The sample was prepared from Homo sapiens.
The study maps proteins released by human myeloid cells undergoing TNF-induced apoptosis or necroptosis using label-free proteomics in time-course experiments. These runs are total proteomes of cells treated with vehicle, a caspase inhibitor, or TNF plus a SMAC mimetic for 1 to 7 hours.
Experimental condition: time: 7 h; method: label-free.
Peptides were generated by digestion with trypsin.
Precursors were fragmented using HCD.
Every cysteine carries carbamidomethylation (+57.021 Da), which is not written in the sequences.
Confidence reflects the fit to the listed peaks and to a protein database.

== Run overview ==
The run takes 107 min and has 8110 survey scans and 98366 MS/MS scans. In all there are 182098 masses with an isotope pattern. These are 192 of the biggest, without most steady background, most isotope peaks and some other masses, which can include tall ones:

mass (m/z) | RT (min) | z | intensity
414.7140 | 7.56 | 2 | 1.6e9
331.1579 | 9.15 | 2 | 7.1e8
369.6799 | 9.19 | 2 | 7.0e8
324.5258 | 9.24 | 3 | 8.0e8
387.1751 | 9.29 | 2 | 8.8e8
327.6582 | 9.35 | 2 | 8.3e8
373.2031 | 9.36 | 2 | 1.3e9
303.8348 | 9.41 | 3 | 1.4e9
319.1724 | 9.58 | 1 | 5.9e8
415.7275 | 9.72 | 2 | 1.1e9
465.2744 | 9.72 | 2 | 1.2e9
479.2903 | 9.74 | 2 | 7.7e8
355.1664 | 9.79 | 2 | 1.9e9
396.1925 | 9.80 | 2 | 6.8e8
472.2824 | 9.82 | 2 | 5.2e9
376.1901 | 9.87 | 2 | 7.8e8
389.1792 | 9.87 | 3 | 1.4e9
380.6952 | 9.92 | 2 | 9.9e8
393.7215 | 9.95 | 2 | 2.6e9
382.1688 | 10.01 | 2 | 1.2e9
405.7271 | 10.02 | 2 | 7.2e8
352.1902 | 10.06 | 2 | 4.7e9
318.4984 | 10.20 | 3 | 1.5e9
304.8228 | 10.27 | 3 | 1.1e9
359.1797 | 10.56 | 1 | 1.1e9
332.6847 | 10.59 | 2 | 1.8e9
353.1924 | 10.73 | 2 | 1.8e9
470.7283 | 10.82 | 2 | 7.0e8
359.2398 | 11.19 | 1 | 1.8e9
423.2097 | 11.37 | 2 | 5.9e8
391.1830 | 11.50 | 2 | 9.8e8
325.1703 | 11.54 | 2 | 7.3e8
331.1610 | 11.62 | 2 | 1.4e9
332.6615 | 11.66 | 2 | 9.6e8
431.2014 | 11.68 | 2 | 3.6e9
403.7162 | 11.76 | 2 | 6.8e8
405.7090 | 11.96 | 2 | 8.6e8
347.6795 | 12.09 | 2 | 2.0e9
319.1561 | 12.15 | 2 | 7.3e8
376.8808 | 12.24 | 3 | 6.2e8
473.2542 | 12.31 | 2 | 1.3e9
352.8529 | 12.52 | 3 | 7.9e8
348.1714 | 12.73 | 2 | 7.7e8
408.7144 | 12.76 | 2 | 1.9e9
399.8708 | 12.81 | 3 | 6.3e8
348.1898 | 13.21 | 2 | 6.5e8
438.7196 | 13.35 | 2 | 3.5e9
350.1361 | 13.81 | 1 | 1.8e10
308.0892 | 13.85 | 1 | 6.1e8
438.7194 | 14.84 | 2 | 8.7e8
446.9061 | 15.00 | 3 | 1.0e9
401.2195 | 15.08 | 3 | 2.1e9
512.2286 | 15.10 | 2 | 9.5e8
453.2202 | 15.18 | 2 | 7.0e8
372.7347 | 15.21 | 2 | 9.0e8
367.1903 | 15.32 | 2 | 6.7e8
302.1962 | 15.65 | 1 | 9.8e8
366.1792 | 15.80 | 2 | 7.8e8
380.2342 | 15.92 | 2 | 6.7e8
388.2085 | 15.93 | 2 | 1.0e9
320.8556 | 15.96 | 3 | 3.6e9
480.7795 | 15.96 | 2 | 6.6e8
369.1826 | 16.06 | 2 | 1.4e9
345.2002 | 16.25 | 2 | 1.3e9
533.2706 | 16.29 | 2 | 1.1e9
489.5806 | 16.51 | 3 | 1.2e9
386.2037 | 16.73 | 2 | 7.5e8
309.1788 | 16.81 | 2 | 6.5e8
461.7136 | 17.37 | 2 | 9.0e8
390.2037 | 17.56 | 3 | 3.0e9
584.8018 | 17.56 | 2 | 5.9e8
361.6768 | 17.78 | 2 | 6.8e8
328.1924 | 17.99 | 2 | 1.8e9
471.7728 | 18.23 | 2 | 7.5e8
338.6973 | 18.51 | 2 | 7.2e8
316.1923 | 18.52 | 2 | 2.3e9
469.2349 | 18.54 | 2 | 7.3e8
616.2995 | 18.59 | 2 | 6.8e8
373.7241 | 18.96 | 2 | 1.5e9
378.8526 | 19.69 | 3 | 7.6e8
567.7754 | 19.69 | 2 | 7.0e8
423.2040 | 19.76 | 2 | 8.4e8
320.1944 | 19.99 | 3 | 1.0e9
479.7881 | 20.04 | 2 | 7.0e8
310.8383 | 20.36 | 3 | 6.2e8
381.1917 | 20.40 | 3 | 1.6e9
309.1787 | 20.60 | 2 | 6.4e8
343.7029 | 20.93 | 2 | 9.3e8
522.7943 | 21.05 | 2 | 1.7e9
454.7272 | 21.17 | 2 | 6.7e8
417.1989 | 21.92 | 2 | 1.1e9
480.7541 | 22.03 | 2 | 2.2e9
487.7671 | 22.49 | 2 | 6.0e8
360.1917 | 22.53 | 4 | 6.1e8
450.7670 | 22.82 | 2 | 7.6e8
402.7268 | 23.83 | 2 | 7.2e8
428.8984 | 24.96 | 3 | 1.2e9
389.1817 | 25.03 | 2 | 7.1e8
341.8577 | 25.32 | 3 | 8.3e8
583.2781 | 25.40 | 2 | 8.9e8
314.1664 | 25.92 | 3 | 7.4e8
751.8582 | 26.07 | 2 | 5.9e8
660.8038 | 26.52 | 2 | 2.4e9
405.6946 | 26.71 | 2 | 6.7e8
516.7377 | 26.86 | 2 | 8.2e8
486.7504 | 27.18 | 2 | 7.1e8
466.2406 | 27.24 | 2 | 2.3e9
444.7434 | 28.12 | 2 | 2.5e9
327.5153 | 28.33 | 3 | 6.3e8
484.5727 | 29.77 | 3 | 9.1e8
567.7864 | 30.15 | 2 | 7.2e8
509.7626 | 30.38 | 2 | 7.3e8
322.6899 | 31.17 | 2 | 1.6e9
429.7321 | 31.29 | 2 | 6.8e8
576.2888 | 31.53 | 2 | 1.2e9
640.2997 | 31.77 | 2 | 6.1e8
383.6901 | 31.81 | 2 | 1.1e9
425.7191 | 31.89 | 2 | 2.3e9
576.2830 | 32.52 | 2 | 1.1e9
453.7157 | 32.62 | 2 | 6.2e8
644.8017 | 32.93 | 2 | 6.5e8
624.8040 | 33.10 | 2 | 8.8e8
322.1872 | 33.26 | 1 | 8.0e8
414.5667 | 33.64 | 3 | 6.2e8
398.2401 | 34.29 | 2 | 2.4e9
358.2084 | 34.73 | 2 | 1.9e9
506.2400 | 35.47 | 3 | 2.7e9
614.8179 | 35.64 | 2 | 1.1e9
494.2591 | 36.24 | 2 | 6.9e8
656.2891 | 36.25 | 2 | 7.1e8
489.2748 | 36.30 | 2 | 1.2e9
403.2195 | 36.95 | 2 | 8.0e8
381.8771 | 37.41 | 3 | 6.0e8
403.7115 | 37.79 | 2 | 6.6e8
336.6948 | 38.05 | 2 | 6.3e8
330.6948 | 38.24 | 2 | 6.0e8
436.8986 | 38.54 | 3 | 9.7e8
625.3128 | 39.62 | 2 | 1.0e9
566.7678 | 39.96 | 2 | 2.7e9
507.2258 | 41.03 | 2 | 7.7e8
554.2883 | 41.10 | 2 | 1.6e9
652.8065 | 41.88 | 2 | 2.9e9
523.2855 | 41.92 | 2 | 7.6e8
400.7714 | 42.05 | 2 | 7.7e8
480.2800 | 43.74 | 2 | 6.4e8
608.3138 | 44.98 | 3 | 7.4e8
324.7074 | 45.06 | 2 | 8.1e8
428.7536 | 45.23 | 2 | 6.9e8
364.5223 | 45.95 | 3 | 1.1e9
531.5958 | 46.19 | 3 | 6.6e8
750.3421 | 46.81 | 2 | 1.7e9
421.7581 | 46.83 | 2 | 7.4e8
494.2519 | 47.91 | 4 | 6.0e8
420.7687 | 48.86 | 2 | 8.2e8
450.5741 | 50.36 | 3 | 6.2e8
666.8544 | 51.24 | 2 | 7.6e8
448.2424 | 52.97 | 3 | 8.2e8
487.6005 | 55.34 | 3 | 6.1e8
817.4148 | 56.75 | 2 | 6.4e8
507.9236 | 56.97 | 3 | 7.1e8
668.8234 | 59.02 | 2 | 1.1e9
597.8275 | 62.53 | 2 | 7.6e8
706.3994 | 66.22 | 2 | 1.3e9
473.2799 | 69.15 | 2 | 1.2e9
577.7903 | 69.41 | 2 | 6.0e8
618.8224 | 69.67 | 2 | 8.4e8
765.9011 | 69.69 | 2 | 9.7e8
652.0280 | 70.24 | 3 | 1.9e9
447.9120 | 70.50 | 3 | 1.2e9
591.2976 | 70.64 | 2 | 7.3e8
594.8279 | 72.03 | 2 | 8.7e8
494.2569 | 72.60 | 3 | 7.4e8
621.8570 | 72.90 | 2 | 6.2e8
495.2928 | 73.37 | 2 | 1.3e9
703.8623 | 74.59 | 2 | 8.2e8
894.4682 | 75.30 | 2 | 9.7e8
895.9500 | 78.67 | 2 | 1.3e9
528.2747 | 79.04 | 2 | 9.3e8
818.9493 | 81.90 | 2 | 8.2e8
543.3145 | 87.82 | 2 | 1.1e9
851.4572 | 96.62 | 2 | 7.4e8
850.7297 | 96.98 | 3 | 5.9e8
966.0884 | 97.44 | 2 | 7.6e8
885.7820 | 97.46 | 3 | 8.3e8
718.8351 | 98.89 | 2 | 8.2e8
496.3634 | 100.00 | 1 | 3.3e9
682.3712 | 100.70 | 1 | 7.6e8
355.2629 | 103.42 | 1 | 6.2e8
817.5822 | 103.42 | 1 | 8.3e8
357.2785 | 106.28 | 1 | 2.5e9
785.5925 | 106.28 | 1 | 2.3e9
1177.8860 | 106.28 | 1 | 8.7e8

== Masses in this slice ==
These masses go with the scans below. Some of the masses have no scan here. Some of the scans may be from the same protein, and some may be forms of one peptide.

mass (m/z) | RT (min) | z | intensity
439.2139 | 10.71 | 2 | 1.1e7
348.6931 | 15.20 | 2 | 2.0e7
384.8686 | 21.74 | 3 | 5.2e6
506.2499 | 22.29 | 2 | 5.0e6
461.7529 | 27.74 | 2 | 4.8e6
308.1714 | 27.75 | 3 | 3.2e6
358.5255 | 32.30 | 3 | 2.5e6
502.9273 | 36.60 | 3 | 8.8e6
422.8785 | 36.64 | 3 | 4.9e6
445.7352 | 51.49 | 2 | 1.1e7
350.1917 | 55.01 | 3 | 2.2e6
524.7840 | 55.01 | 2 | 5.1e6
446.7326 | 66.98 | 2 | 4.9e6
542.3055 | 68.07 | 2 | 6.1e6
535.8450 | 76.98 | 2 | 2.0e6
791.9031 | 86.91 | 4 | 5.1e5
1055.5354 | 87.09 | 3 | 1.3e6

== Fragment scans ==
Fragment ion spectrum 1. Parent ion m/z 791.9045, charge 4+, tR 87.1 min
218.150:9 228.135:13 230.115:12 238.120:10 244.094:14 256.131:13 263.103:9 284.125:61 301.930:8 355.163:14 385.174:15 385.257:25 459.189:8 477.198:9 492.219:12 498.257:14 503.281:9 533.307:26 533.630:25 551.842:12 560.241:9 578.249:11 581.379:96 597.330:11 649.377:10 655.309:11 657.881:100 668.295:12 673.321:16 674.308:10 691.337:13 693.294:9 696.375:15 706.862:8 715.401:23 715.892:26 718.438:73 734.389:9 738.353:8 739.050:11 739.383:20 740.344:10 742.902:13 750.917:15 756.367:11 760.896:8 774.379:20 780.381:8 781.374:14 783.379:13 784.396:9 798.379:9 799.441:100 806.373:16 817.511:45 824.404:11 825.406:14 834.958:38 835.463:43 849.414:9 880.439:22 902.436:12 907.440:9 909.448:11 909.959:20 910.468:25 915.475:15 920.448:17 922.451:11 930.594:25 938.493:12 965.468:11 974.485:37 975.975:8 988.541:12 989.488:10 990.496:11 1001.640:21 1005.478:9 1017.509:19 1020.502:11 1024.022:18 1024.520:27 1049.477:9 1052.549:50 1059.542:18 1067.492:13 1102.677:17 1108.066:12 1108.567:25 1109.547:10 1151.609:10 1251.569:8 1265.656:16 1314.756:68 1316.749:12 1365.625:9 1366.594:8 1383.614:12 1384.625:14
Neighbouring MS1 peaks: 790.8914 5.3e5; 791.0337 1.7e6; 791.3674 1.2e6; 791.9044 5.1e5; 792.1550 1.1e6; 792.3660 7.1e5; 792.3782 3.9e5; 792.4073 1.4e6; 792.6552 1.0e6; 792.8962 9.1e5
Rank 1: SSSSQTLTQFDSNIAPADPDTAIVHPVPIR
Estimated confidence: near certain, 99%
Other possibilities: n/a
From: RalBP1-associated Eps domain-containing protein 1 (REPS1, Q96D71)
Peaks accounted for:
y12^2 657.88
y15^2 799.44
y5 581.38
y6 718.44
y12 1314.76
int PAD 284.13
y7 817.51
y16^2 M+1 835.46
y16^2 834.96
y8 930.59
y3 385.26
y13^2 715.40
y9 1001.64
b9 920.45
y10 1102.68
b7-H2O 673.32
int PDTA 385.17
y14^2 750.92
b3-H2O 244.09
b13 M+1 1384.63
int PDTAI 498.26
int APAD 355.16
b7 691.34
b10 1067.49
int NI 228.14
y10^2 551.84
int QT 230.12
b13 1383.61
b9-H2O 902.44
b6 578.25
int PDTAIV 597.33
y12-NH3^2 649.38
b7-NH3 674.31
int FD 263.10
b6-H2O 560.24
b5 477.20
b10-H2O 1049.48
b5-H2O 459.19
b13-NH3 1366.59
b12-H2O 1251.57

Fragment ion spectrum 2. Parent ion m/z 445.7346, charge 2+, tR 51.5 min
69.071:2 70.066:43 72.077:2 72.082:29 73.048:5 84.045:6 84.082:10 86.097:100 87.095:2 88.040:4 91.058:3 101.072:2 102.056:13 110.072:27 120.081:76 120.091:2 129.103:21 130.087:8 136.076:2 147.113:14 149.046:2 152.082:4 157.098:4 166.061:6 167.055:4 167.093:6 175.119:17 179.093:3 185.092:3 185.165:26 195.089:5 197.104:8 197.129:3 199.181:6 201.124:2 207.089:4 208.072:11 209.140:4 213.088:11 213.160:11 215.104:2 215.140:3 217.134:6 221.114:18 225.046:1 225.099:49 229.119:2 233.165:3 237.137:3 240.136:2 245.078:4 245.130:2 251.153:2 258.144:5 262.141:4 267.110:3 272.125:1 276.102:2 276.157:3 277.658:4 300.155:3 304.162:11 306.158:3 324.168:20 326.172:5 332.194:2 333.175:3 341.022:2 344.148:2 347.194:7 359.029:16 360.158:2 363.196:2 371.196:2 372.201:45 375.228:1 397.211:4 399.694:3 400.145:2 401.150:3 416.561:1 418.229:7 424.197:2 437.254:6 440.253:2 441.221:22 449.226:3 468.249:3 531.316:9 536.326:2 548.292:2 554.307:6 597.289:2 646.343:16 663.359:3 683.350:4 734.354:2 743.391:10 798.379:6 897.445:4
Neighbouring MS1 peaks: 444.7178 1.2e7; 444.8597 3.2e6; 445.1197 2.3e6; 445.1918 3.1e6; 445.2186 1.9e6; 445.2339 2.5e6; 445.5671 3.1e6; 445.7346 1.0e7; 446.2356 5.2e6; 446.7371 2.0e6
Rank 1: FPDLAAEK
Estimated confidence: near certain, 99%
Other possibilities: n/a
From: Coiled-coil domain-containing protein 25 (CCDC25, Q86WR0)
Peaks accounted for:
immonium L/I 86.10
immonium F 120.08
y7^2 372.20
immonium P 70.07
y1-H2O 129.10
y6 646.34
y1 147.11
immonium E 102.06
int PD 213.09
y7 743.39
immonium K-NH3 84.08
y5 531.32
y1-NH3 130.09
y4 418.23
y3 347.19
a2 217.13
immonium E-H2O 84.05
int PDL 326.17
y2-H2O 258.14
immonium D 88.04
int PDLA 397.21
int PD-CO 185.09
int DLA 300.16
int PDLAA 468.25
y2 276.16
b2 245.13
int DLAA 371.20
int DL 229.12
y7-H2O^2 363.20
int PDLAAE 597.29
int DL-CO 201.12
b3 360.16
int AAE 272.13

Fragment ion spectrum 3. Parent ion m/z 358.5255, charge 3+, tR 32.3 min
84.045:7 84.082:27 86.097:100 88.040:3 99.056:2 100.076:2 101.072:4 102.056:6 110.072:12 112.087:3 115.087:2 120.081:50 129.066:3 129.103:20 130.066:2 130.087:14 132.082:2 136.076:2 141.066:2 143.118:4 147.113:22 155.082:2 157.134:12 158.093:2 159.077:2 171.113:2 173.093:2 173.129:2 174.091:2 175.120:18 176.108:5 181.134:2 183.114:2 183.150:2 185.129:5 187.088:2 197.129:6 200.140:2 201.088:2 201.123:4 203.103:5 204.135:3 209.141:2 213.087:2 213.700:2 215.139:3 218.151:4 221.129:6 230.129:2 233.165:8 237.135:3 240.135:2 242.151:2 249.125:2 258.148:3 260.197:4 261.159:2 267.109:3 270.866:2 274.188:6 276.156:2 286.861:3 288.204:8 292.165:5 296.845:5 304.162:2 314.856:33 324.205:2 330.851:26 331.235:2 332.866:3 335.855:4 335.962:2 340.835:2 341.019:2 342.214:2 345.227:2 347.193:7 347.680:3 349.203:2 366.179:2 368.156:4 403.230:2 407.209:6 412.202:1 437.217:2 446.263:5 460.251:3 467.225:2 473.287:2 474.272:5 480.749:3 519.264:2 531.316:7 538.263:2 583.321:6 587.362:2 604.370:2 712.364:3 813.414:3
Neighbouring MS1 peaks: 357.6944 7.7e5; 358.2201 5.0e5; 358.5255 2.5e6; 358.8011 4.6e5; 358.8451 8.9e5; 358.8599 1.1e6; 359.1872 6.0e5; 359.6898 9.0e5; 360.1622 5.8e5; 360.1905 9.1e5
Rank 1: LFTEHVAEK
Estimated confidence: near certain, 99%
Other possibilities: n/a
From: CDK2-associated and cullin domain-containing protein 1 (CACUL1, Q86Y37)
Peaks accounted for:
immonium L/I 86.10
immonium F 120.08
immonium K-NH3 84.08
y1 147.11
y1-H2O 129.10
y1-NH3 130.09
immonium H 110.07
a2 233.17
immonium E-H2O 84.05
y3 347.19
y5 583.32
y7^2 407.21
immonium E 102.06
int FT-CO 221.13
y5^2 292.17
y4 446.26
int VA-CO 143.12
int TEH 368.16
int HV 237.14
y6 712.36
y6-H2O^2 347.68
y7 813.41
y2-H2O 258.15
y8^2 480.75
int EH 267.11
int HV-CO 209.14
int EHVA 437.22
int AE 201.09
int TEHV 467.23
int EHV 366.18
int VA 171.11
y2 276.16
int AE-CO 173.09
b2 261.16
int FT 249.13

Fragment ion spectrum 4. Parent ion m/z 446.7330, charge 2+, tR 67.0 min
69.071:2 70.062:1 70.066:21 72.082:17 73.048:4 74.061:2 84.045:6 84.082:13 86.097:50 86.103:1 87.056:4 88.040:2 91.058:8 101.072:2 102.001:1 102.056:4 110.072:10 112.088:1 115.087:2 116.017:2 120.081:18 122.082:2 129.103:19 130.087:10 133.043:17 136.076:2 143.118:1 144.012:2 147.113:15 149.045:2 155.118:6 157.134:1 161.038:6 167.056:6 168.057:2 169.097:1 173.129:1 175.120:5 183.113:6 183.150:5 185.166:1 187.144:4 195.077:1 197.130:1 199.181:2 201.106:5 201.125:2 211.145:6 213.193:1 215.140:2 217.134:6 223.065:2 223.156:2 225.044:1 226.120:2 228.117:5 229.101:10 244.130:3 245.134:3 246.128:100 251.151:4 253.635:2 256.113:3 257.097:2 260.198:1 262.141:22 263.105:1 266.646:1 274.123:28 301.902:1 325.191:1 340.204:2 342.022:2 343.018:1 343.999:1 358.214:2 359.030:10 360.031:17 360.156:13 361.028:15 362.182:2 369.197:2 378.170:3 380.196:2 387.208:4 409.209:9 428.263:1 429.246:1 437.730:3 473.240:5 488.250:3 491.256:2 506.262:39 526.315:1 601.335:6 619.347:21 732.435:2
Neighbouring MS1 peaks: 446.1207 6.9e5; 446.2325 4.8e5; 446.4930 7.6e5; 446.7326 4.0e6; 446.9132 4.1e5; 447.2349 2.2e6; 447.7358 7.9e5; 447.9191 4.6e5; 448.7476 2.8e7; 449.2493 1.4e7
Rank 1: CILPFDK
Estimated confidence: near certain, 99%
Other possibilities: n/a
From: SRA stem-loop-interacting RNA-binding protein, mitochondrial (SLIRP, Q9GZT3)
Peaks accounted for:
a2 246.13
immonium L/I 86.10
y4 506.26
b2 274.12
y2 262.14
immonium P 70.07
y5 619.35
y1-H2O 129.10
immonium F 120.08
a1 133.04
y1 147.11
int PFD 360.16
immonium K-NH3 84.08
y1-NH3 130.09
y3 409.21
int LP 211.15
y5-H2O 601.34
int LP-CO 183.15
int LPFD 473.24
b3 387.21
precursor-H2O^2 437.73
b2-H2O 256.11
y2-H2O 244.13
y4-H2O 488.25
int LPF 358.21
immonium D 88.04
b3-H2O 369.20
y4^2 253.64
y6 732.44
int FD 263.11

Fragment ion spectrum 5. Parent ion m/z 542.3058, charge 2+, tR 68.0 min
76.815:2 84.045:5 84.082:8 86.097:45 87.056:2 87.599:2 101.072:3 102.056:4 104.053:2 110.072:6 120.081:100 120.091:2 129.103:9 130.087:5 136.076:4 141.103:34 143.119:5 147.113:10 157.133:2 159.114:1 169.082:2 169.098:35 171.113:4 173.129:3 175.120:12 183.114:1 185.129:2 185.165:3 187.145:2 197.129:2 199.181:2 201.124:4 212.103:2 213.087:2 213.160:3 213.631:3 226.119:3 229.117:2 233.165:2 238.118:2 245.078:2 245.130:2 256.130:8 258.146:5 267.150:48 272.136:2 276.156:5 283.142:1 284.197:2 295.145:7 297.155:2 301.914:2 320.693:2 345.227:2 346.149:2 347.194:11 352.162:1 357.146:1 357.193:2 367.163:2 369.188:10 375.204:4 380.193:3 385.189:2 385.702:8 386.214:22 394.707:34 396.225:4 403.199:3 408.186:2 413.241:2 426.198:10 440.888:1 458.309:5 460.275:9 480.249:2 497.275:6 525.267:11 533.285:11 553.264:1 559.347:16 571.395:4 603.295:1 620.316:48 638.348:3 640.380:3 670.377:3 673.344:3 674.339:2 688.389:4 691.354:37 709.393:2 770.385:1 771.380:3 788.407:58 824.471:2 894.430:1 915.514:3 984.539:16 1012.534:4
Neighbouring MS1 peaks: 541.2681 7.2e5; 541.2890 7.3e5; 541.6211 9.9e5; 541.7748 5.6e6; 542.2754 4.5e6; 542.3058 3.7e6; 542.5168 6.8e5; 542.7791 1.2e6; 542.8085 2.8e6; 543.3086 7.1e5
Rank 1: VS[Dehydrated]GGLEVLAEK
Estimated confidence: very likely, 90%
Other possibilities: n/a
From: Acidic leucine-rich nuclear phosphoprotein 32 family member A (ANP32A, P39687) (or a close relative)
Peaks accounted for:
immonium L/I 86.10
b2 169.10
a2 141.10
y5 559.35
y10 984.54
b6 525.27
y3 347.19
y1 147.11
y4 460.28
y1-H2O 129.10
immonium K-NH3 84.08
a6 497.28
y1-NH3 130.09
y2-H2O 258.15
immonium E-H2O 84.05
y2 276.16
b5 396.23
immonium E 102.06
y6 688.39
y9 915.51
y6-H2O 670.38
b3 226.12
int EVLA 413.24
int S[Dehydrated]GGL 297.16
int VLA 284.20
b4 283.14

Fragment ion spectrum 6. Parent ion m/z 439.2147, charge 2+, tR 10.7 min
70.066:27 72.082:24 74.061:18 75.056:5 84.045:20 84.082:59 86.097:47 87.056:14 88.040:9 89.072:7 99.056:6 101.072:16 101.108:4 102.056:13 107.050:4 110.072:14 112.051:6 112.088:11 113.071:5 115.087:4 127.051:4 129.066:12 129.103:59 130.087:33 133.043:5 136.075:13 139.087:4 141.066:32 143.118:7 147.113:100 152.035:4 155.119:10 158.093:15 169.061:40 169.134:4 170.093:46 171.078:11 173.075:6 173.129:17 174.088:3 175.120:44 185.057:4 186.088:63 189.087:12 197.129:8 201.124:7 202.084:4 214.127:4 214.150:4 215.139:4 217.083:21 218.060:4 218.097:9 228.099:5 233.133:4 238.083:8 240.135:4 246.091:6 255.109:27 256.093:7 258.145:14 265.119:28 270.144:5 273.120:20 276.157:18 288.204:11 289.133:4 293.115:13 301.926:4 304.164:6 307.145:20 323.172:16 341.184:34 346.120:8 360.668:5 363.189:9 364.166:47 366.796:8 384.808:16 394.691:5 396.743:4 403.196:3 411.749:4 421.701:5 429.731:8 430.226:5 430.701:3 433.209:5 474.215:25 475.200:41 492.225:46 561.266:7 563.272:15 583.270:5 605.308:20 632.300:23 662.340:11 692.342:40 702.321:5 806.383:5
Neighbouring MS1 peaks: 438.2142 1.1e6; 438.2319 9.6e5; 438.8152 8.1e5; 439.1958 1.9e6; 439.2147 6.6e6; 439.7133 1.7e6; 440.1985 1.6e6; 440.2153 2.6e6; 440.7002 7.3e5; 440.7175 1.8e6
Rank 1: ANSIQGCK
Estimated confidence: near certain, 99%
Other possibilities: n/a
From: Coiled-coil domain-containing protein 25 (CCDC25, Q86WR0)
Peaks accounted for:
y1 147.11
b2 186.09
y1-H2O 129.10
immonium K-NH3 84.08
y3 364.17
immonium L/I 86.10
y4 492.23
y4-NH3 475.20
y6 692.34
b2-NH3 169.06
y1-NH3 130.09
b3-H2O 255.11
y4-H2O 474.22
immonium Q-NH3 84.05
y5 605.31
y2 307.15
b3 273.12
immonium Q 101.07
a2 158.09
immonium N 87.06
int QGC 346.12
b3-NH3 256.09
y7-H2O^2 394.69
y7 806.38
immonium C(cam) 133.04
immonium K 101.11
y2-H2O 289.13
precursor-NH3^2 430.70

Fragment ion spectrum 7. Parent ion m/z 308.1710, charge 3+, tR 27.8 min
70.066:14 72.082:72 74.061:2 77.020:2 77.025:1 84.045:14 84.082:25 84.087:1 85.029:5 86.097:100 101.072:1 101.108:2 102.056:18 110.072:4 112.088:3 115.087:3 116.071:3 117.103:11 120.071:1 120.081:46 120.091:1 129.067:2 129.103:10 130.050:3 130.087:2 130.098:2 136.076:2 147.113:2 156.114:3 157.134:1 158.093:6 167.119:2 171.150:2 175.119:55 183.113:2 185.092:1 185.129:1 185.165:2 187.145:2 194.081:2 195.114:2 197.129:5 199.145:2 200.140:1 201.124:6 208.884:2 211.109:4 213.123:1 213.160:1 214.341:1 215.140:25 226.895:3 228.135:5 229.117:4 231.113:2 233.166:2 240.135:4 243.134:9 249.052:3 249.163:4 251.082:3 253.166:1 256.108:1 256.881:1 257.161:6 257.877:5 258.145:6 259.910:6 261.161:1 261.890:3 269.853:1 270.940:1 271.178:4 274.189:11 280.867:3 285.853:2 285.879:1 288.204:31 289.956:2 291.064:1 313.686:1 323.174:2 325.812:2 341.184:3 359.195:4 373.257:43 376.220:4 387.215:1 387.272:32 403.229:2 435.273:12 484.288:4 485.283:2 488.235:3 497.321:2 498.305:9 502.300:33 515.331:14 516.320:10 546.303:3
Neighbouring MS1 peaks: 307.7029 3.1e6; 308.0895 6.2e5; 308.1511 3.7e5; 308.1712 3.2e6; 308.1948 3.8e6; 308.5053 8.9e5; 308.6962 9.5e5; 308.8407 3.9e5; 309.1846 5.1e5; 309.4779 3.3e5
Rank 1: KETEFLR
Estimated confidence: near certain, 98%
Other possibilities: n/a
From: Serine/threonine-protein kinase 38 (STK38, Q15208) (or a close relative)
Peaks accounted for:
immonium L/I 86.10
y1 175.12
immonium F 120.08
y2 288.20
immonium K-NH3 84.08
immonium E 102.06
immonium E-H2O 84.05
y3 435.27
y1-NH3 158.09
b2 258.15
b2-H2O 240.14
y2-NH3 271.18
b3 359.20
y4-H2O 546.30
immonium R-NH3 112.09
b3-H2O 341.18
b4 488.24
immonium T 74.06
a1 101.11

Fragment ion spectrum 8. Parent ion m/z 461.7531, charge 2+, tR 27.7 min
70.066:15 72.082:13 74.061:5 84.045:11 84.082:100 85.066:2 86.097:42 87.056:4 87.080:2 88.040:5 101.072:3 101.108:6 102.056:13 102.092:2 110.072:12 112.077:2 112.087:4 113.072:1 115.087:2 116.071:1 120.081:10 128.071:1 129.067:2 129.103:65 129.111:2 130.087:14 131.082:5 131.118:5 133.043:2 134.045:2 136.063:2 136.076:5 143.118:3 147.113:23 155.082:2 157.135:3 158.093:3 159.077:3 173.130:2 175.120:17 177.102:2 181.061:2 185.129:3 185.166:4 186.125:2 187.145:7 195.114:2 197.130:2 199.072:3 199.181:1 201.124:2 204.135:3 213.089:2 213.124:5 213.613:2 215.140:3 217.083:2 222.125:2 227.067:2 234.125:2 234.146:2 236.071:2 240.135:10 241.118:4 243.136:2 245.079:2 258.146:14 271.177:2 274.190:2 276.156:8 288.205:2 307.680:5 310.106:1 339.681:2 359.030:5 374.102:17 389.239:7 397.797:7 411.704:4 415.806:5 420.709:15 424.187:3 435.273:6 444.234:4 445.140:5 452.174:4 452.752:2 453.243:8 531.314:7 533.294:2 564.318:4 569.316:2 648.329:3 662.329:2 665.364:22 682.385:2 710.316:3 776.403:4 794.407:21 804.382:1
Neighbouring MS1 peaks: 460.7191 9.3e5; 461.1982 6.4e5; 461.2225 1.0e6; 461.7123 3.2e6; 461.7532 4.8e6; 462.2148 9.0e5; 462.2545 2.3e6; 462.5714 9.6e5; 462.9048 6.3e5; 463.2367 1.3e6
The same neutral mass as scan 7, at another charge and at about the same time. Shared peaks include scan 7's b2, y1, y2 and y3.
Rank 1: KETEFLR
Estimated confidence: near certain, 99%
Other possibilities: n/a
From: Serine/threonine-protein kinase 38 (STK38, Q15208) (or a close relative)
Peaks accounted for:
immonium K-NH3 84.08
immonium L/I 86.10
y5 665.36
y6 794.41
y1 175.12
b2 258.15
immonium E 102.06
immonium E-H2O 84.05
b2-H2O 240.14
immonium F 120.08
precursor-NH3^2 453.24
y3 435.27
a1 101.11
immonium T 74.06
y6-H2O 776.40
y4 564.32
immonium R-NH3 112.09
b2-NH3 241.12
y1-NH3 158.09
y2-NH3 271.18
y2 288.21
precursor-H2O^2 452.75

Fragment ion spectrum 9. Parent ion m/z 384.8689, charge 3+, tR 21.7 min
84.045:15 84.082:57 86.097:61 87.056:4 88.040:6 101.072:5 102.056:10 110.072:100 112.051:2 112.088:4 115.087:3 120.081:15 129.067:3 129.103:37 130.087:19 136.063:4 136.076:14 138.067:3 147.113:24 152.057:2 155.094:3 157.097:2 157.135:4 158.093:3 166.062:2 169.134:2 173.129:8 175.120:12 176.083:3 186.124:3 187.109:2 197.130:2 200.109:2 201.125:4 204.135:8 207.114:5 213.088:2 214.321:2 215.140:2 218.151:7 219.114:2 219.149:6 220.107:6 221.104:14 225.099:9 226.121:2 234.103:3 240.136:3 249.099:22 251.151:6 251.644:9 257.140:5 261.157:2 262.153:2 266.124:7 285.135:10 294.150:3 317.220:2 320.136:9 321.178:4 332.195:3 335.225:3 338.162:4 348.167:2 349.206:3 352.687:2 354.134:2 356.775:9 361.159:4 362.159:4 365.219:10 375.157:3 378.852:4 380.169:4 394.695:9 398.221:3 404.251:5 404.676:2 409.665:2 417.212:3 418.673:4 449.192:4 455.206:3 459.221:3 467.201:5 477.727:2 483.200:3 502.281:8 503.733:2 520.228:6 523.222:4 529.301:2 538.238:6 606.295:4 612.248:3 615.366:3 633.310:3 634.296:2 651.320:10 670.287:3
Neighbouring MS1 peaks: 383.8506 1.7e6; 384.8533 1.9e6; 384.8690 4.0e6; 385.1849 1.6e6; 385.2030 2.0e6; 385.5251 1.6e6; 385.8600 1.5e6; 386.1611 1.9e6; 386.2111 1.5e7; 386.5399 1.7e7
Rank 1: HQNSALHFAK
Estimated confidence: near certain, 99%
Other possibilities: n/a
From: M-phase phosphoprotein 8 (MPHOSPH8, Q99549)
Peaks accounted for:
immonium H 110.07
immonium L/I 86.10
immonium K-NH3 84.08
y1-H2O 129.10
y1 147.11
b2-NH3 249.10
y1-NH3 130.09
immonium Q-NH3 84.05
immonium F 120.08
y3 365.22
int HF 285.14
b6 651.32
y4^2 251.64
b4-H2O^2 225.10
b7^2 394.70
y4 502.28
b2 266.12
y2 218.15
b5 538.24
b5-H2O 520.23
int LH 251.15
b4 467.20
immonium Q 101.07
int HF-CO 257.14
b3 380.17
y2-NH3 201.13
b3-H2O 362.16
b4-H2O 449.19
immonium N 87.06
int LHF 398.22
y5 615.37
b8-H2O^2 459.22
b6-H2O 633.31
b4^2 234.10
b6-NH3 634.30
int FA 219.11

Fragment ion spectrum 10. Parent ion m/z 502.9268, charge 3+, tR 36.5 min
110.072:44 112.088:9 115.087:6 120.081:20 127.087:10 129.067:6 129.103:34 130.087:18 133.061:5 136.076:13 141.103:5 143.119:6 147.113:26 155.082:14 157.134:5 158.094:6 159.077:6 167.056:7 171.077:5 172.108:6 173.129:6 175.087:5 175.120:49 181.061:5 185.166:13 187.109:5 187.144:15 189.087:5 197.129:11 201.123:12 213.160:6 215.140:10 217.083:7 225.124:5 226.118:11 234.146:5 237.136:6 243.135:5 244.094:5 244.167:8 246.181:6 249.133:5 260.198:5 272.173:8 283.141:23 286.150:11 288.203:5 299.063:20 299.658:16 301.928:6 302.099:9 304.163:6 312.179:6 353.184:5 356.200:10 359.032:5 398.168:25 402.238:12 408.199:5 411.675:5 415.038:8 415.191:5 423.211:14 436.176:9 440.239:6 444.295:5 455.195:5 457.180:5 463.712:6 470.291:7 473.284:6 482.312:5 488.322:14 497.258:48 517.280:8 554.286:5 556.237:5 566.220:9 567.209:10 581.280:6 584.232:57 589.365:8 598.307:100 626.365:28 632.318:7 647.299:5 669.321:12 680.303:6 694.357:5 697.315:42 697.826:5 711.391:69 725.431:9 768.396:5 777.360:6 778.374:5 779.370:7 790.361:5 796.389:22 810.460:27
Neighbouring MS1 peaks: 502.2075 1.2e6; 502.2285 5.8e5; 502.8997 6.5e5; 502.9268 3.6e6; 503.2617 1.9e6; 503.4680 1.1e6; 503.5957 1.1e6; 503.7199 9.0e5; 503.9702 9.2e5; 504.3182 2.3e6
Rank 1: PGQDGEIVITGQHR
Estimated confidence: near certain, 99%
Other possibilities: n/a
From: Isoform 2 of Activating signal cointegrator 1 complex subunit 1 (ASCC1, Q8N9N2-2) (or a close relative)
Peaks accounted for:
y5 598.31
y6 711.39
b6 584.23
y1 175.12
y4 497.26
immonium H 110.07
b7 697.32
y7 810.46
b4 398.17
b3 283.14
b8 796.39
y5^2 299.66
int IT-CO 187.14
y3-NH3 423.21
b2 155.08
int IV-CO 185.17
a7 669.32
int IT-H2O 197.13
y6^2 356.20
b6-NH3 567.21
a2 127.09
int IT 215.14
immonium R-NH3 112.09
b6-H2O 566.22
int DGE 302.10
int IV 213.16
int TG 159.08
y5-NH3 581.28
y1-NH3 158.09
y2 312.18
y3 440.24
a6 556.24
y4^2 249.13
b8-H2O 778.37
int QD 244.09
a8 768.40
int EI 243.14
int EI-H2O 225.12

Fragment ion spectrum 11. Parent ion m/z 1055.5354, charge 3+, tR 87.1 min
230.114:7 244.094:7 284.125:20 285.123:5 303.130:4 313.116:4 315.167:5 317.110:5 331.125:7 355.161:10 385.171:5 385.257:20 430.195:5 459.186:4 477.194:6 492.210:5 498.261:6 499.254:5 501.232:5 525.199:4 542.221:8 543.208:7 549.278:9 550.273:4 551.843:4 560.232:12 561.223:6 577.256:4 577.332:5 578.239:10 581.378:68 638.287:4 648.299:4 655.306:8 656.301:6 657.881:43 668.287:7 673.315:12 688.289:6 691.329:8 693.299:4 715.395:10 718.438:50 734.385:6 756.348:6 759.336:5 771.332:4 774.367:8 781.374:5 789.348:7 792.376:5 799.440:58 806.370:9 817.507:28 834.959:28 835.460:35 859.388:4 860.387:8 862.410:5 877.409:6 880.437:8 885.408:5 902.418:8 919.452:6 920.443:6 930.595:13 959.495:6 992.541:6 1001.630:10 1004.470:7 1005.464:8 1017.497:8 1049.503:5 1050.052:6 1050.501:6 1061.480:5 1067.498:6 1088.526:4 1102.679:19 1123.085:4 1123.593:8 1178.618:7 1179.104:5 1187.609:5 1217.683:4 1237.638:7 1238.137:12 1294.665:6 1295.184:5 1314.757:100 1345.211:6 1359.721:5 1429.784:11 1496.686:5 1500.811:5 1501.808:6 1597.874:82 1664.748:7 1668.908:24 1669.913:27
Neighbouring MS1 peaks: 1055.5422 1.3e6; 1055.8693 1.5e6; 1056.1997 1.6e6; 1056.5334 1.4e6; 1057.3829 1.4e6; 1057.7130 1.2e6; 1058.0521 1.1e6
The same neutral mass as scan 1, in a different charge state and at about the same time. Shared peaks include scan 1's y9, y10, y10^2, y12, y12^2, y13^2, y15^2 and y16^2.
Rank 1: SSSSQTLTQFDSNIAPADPDTAIVHPVPIR
Estimated confidence: near certain, 99%
Other possibilities: n/a
From: RalBP1-associated Eps domain-containing protein 1 (REPS1, Q96D71)
Peaks accounted for:
y12 1314.76
y15 1597.87
y5 581.38
y15^2 799.44
y6 718.44
y12^2 657.88
y16^2 M+1 835.46
y16^2 834.96
y7 817.51
y16 M+1 1669.91
y16 1668.91
int PAD 284.13
y3 385.26
y10 1102.68
y8 930.60
b6-H2O 560.23
b7-H2O 673.32
y23^2 M+1 1238.14
y13 1429.78
y9 1001.63
int APAD 355.16
y13^2 715.40
b6 578.24
b8-H2O 774.37
y21^2 M+1 1123.59
b7 691.33
b9-H2O 902.42
y22-NH3^2 1178.62
b3-H2O 244.09
int QT 230.11
y23^2 1237.64
b4-H2O 331.13
b5 477.19
int PDTAI 498.26
b9 920.44
b10-H2O M+1 1050.50
b10 1067.50
b6-NH3 561.22
y14 M+1 1501.81
b14 1496.69
b10-H2O 1049.50
b8 792.38
y14 1500.81
int DSNI 430.20
int PDTA 385.17
int SNI 315.17
int TQFD 492.21
int DSN 317.11
y10^2 551.84
b5-H2O 459.19
y21^2 1123.09
int SSQ 303.13

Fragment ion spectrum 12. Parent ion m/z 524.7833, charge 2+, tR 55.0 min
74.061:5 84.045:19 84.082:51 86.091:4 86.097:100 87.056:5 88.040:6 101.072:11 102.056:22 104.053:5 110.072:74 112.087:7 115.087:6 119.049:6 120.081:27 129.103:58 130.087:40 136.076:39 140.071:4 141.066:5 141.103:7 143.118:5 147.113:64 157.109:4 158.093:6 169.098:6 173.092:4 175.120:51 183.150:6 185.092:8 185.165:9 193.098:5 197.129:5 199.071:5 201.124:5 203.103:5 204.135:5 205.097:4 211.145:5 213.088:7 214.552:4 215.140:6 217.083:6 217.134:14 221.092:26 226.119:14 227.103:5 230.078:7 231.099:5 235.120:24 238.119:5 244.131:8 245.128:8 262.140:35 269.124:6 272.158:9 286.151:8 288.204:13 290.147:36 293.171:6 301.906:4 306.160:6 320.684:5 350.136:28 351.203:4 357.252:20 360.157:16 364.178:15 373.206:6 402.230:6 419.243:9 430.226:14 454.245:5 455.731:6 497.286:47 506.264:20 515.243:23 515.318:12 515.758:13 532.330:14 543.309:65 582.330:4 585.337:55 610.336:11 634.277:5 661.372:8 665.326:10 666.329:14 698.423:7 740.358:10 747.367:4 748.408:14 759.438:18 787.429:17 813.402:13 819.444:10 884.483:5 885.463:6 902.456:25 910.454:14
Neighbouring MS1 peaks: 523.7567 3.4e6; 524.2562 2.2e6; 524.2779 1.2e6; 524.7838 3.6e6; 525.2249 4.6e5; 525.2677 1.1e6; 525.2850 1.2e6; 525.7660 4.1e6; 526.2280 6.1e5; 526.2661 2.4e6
Relative to scan 4, this peptide measures about 156.10 Da heavier. The peaks in common include that scan's y1, y2 and y4. Shifted by that mass: that scan's b2 to 430.23 (b3 here), b3 to 543.31 (b4 here).
Rank 1: RCILPFDK
Estimated confidence: near certain, 98%
Other possibilities: n/a
From: SRA stem-loop-interacting RNA-binding protein, mitochondrial (SLIRP, Q9GZT3)
Peaks accounted for:
immonium L/I 86.10
b4 543.31
y1 147.11
y1-H2O 129.10
immonium K-NH3 84.08
y1-NH3 130.09
y2 262.14
immonium F 120.08
b7 902.46
y4 506.26
a6 759.44
b6 787.43
int PFD 360.16
b3 430.23
b4^2 272.16
y2-H2O 244.13
immonium R-NH3 112.09
a3 402.23
immonium D 88.04
b5^2 320.68

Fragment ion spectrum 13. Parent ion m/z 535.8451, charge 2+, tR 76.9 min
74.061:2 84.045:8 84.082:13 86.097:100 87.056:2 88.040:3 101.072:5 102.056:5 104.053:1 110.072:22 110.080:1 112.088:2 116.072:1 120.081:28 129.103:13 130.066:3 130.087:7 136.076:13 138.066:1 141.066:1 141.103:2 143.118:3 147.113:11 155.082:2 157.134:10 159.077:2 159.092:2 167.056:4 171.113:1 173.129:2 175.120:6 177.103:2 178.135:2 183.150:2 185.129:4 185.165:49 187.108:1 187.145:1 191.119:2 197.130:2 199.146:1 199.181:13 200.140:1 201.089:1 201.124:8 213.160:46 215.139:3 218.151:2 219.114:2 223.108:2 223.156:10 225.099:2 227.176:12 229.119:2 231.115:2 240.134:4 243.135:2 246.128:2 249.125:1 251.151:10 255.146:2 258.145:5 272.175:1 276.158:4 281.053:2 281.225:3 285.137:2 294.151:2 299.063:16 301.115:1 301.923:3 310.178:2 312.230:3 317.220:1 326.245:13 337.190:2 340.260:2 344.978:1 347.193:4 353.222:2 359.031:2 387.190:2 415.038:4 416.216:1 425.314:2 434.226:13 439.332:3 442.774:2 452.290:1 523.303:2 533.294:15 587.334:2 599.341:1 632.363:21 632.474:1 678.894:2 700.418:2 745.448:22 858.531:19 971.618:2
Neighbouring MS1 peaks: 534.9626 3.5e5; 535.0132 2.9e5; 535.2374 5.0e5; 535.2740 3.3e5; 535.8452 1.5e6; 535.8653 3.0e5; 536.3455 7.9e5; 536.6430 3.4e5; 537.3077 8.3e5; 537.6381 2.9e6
Rank 1: VLILVVSAEK
Estimated confidence: near certain, 99%
Other possibilities: n/a
From: Diphosphomevalonate decarboxylase (MVD, P53602)
Peaks accounted for:
immonium L/I 86.10
a2 185.17
b2 213.16
y7 745.45
y6 632.36
y8 858.53
y5 533.29
y1-H2O 129.10
y4 434.23
int LI-CO 199.18
b3 326.25
immonium K-NH3 84.08
int LI 227.18
y1 147.11
immonium E-H2O 84.05
y1-NH3 130.09
immonium E 102.06
y2-H2O 258.15
y3 347.19
y2 276.16
int LVV 312.23
b4 439.33
int ILVV 425.31
int VSAE 387.19
int SA 159.08
y9 971.62
int LIL 340.26
int AE 201.09
int VV 199.15
int VS 187.11
int SA-H2O 141.07
y4-H2O 416.22

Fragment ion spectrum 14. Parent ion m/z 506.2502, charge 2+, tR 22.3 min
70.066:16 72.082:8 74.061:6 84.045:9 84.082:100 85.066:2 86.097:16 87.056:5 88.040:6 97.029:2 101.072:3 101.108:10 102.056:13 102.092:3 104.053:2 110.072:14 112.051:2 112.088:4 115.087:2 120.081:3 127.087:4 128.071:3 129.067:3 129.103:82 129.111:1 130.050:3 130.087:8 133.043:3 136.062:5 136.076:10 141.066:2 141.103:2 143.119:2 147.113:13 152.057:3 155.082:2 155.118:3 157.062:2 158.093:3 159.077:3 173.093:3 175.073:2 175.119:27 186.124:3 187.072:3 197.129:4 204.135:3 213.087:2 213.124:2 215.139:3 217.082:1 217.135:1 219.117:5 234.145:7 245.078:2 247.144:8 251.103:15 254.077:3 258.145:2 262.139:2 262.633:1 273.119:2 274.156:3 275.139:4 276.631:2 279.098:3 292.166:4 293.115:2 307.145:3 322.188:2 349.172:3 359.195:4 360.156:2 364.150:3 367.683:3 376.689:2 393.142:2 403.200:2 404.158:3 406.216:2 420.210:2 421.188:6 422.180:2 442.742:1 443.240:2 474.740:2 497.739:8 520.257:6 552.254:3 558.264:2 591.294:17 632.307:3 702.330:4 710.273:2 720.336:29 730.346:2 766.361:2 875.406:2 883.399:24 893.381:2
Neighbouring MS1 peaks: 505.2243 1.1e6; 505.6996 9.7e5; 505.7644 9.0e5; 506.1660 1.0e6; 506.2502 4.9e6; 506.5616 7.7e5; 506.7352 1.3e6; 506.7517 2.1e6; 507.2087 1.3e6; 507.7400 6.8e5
Rank 1: KYEAVMDR
Estimated confidence: near certain, 99%
Other possibilities: n/a
From: Proline-serine-threonine phosphatase-interacting protein 1 (PSTPIP1, O43586)
Peaks accounted for:
immonium K-NH3 84.08
y6 720.34
y1 175.12
y7 883.40
y5 591.29
immonium E 102.06
immonium Y 136.08
a1 101.11
immonium E-H2O 84.05
immonium V 72.08
precursor-NH3^2 497.74
immonium D 88.04
y4 520.26
y3 421.19
immonium R-NH3 112.09
b2 292.17
y6-H2O 702.33
b2-NH3 275.14
b2-H2O 274.16
y3-NH3 404.16
y1-NH3 158.09
int YEA 364.15
b3-H2O 403.20
y2-NH3 273.12
immonium M 104.05

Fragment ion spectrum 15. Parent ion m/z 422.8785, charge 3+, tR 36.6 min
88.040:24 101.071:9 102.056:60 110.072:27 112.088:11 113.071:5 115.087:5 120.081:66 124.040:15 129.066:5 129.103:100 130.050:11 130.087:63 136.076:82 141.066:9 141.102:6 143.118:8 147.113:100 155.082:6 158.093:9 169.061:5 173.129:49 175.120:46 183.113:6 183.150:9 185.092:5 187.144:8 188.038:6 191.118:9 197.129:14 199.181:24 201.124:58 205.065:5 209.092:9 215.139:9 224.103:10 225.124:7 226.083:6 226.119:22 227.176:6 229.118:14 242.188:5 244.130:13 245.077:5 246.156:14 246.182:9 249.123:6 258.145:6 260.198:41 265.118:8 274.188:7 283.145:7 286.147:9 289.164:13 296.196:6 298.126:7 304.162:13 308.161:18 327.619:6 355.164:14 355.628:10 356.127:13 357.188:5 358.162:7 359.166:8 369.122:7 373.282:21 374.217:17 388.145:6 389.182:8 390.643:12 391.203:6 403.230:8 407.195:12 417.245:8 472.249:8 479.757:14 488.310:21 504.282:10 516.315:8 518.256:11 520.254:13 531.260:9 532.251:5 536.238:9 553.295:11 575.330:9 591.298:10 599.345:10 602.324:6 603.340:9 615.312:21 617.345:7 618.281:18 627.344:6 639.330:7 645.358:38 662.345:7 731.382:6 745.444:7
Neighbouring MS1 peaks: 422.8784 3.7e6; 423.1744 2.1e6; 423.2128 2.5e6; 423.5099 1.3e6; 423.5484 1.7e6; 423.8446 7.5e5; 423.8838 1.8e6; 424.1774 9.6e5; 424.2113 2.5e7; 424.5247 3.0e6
Rank 1: DKYENEDLIK
Estimated confidence: near certain, 99%
Other possibilities: n/a
From: Coiled-coil domain-containing protein 25 (CCDC25, Q86WR0)
Peaks accounted for:
y1-H2O 129.10
y1 147.11
immonium Y 136.08
y1-NH3 130.09
immonium E 102.06
y2 260.20
a1 88.04
b2-H2O 226.12
y4 488.31
y3 373.28
b2 244.13
b3 407.20
y5-H2O 599.35
b4 536.24
b3-H2O 389.18
y3^2 187.14
y5 617.35
int EDL 358.16
y2-H2O 242.19

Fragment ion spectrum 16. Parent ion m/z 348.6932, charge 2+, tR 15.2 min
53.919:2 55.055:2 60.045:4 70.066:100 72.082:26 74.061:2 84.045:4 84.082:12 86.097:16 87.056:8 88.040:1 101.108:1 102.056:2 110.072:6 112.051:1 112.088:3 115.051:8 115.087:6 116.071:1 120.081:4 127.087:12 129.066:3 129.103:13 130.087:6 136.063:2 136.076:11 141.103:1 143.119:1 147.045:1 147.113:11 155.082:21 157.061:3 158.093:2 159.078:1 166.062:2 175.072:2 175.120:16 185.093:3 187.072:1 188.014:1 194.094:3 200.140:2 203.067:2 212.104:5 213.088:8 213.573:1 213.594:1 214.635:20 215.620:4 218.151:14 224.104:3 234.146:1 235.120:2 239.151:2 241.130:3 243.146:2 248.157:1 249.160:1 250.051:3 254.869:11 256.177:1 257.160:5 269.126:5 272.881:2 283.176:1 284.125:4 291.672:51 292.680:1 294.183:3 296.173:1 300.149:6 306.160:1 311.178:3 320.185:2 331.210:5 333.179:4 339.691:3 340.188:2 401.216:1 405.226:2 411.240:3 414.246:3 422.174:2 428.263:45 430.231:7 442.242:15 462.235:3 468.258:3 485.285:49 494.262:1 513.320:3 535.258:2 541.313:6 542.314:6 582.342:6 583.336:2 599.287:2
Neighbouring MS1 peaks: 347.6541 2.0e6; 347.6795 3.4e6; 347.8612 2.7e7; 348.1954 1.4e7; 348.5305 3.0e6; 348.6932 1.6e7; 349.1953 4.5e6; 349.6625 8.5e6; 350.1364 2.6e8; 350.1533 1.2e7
Rank 1: GGPGPGVR
Estimated confidence: near certain, 99%
Other possibilities: n/a
From: Protein PAXX (PAXX, Q9BUH6)
Peaks accounted for:
immonium P 70.07
y6^2 291.67
y5 485.29
y4 428.26
immonium V 72.08
int GP 155.08
y4^2 214.64
y1 175.12
int GP-CO 127.09
a2 87.06
b2 115.05
y6 582.34
b4 269.13
y3 331.21
y2-NH3 257.16
b3 212.10
a4 241.13
y5-NH3 468.26
immonium R-NH3 112.09
b3-H2O 194.09
y4-NH3 411.24
precursor-H2O^2 339.69
y7^2 320.19
y1-NH3 158.09
y5^2 243.15
Likely interfering peptide: VRGEVAPDAK/3 at m/z 347.86, with y1 147.11, y2 218.15, b2 256.18, y3 333.18, y4 430.23, b4 442.24, b5 541.31

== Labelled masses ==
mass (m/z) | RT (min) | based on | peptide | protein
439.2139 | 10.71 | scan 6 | ANSIQGCK | CCDC25
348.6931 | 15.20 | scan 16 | GGPGPGVR | PAXX
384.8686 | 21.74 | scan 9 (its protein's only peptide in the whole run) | HQNSALHFAK | MPHOSPH8 (rests on one peptide)
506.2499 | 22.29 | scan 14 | KYEAVMDR | PSTPIP1
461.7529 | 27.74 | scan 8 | KETEFLR | STK38 (or a close relative)
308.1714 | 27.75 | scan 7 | KETEFLR | STK38 (or a close relative)
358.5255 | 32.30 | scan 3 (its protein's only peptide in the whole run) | LFTEHVAEK | CACUL1 (rests on one peptide)
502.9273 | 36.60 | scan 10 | PGQDGEIVITGQHR | ASCC1 (or a close relative)
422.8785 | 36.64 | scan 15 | DKYENEDLIK | CCDC25
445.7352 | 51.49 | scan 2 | FPDLAAEK | CCDC25
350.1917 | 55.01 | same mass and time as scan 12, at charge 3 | RCILPFDK | SLIRP
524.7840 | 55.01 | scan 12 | RCILPFDK | SLIRP
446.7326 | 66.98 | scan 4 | CILPFDK | SLIRP
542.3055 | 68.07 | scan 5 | VS[Dehydrated]GGLEVLAEK | ANP32A (or a close relative)
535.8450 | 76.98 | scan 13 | VLILVVSAEK | MVD
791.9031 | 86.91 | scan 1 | SSSSQTLTQFDSNIAPADPDTAIVHPVPIR | REPS1
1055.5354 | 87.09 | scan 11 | SSSSQTLTQFDSNIAPADPDTAIVHPVPIR | REPS1

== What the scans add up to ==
- Scans 2, 6 and 15: 3 peptides of Coiled-coil domain-containing protein 25 (CCDC25, Q86WR0). These scans cover residues 22-31, 77-84 and 141-148 of its 208 residues.
- Scans 4 and 12: 2 peptides of SRA stem-loop-interacting RNA-binding protein, mitochondrial (SLIRP, Q9GZT3). These scans cover residues 47-54 of its 109 residues.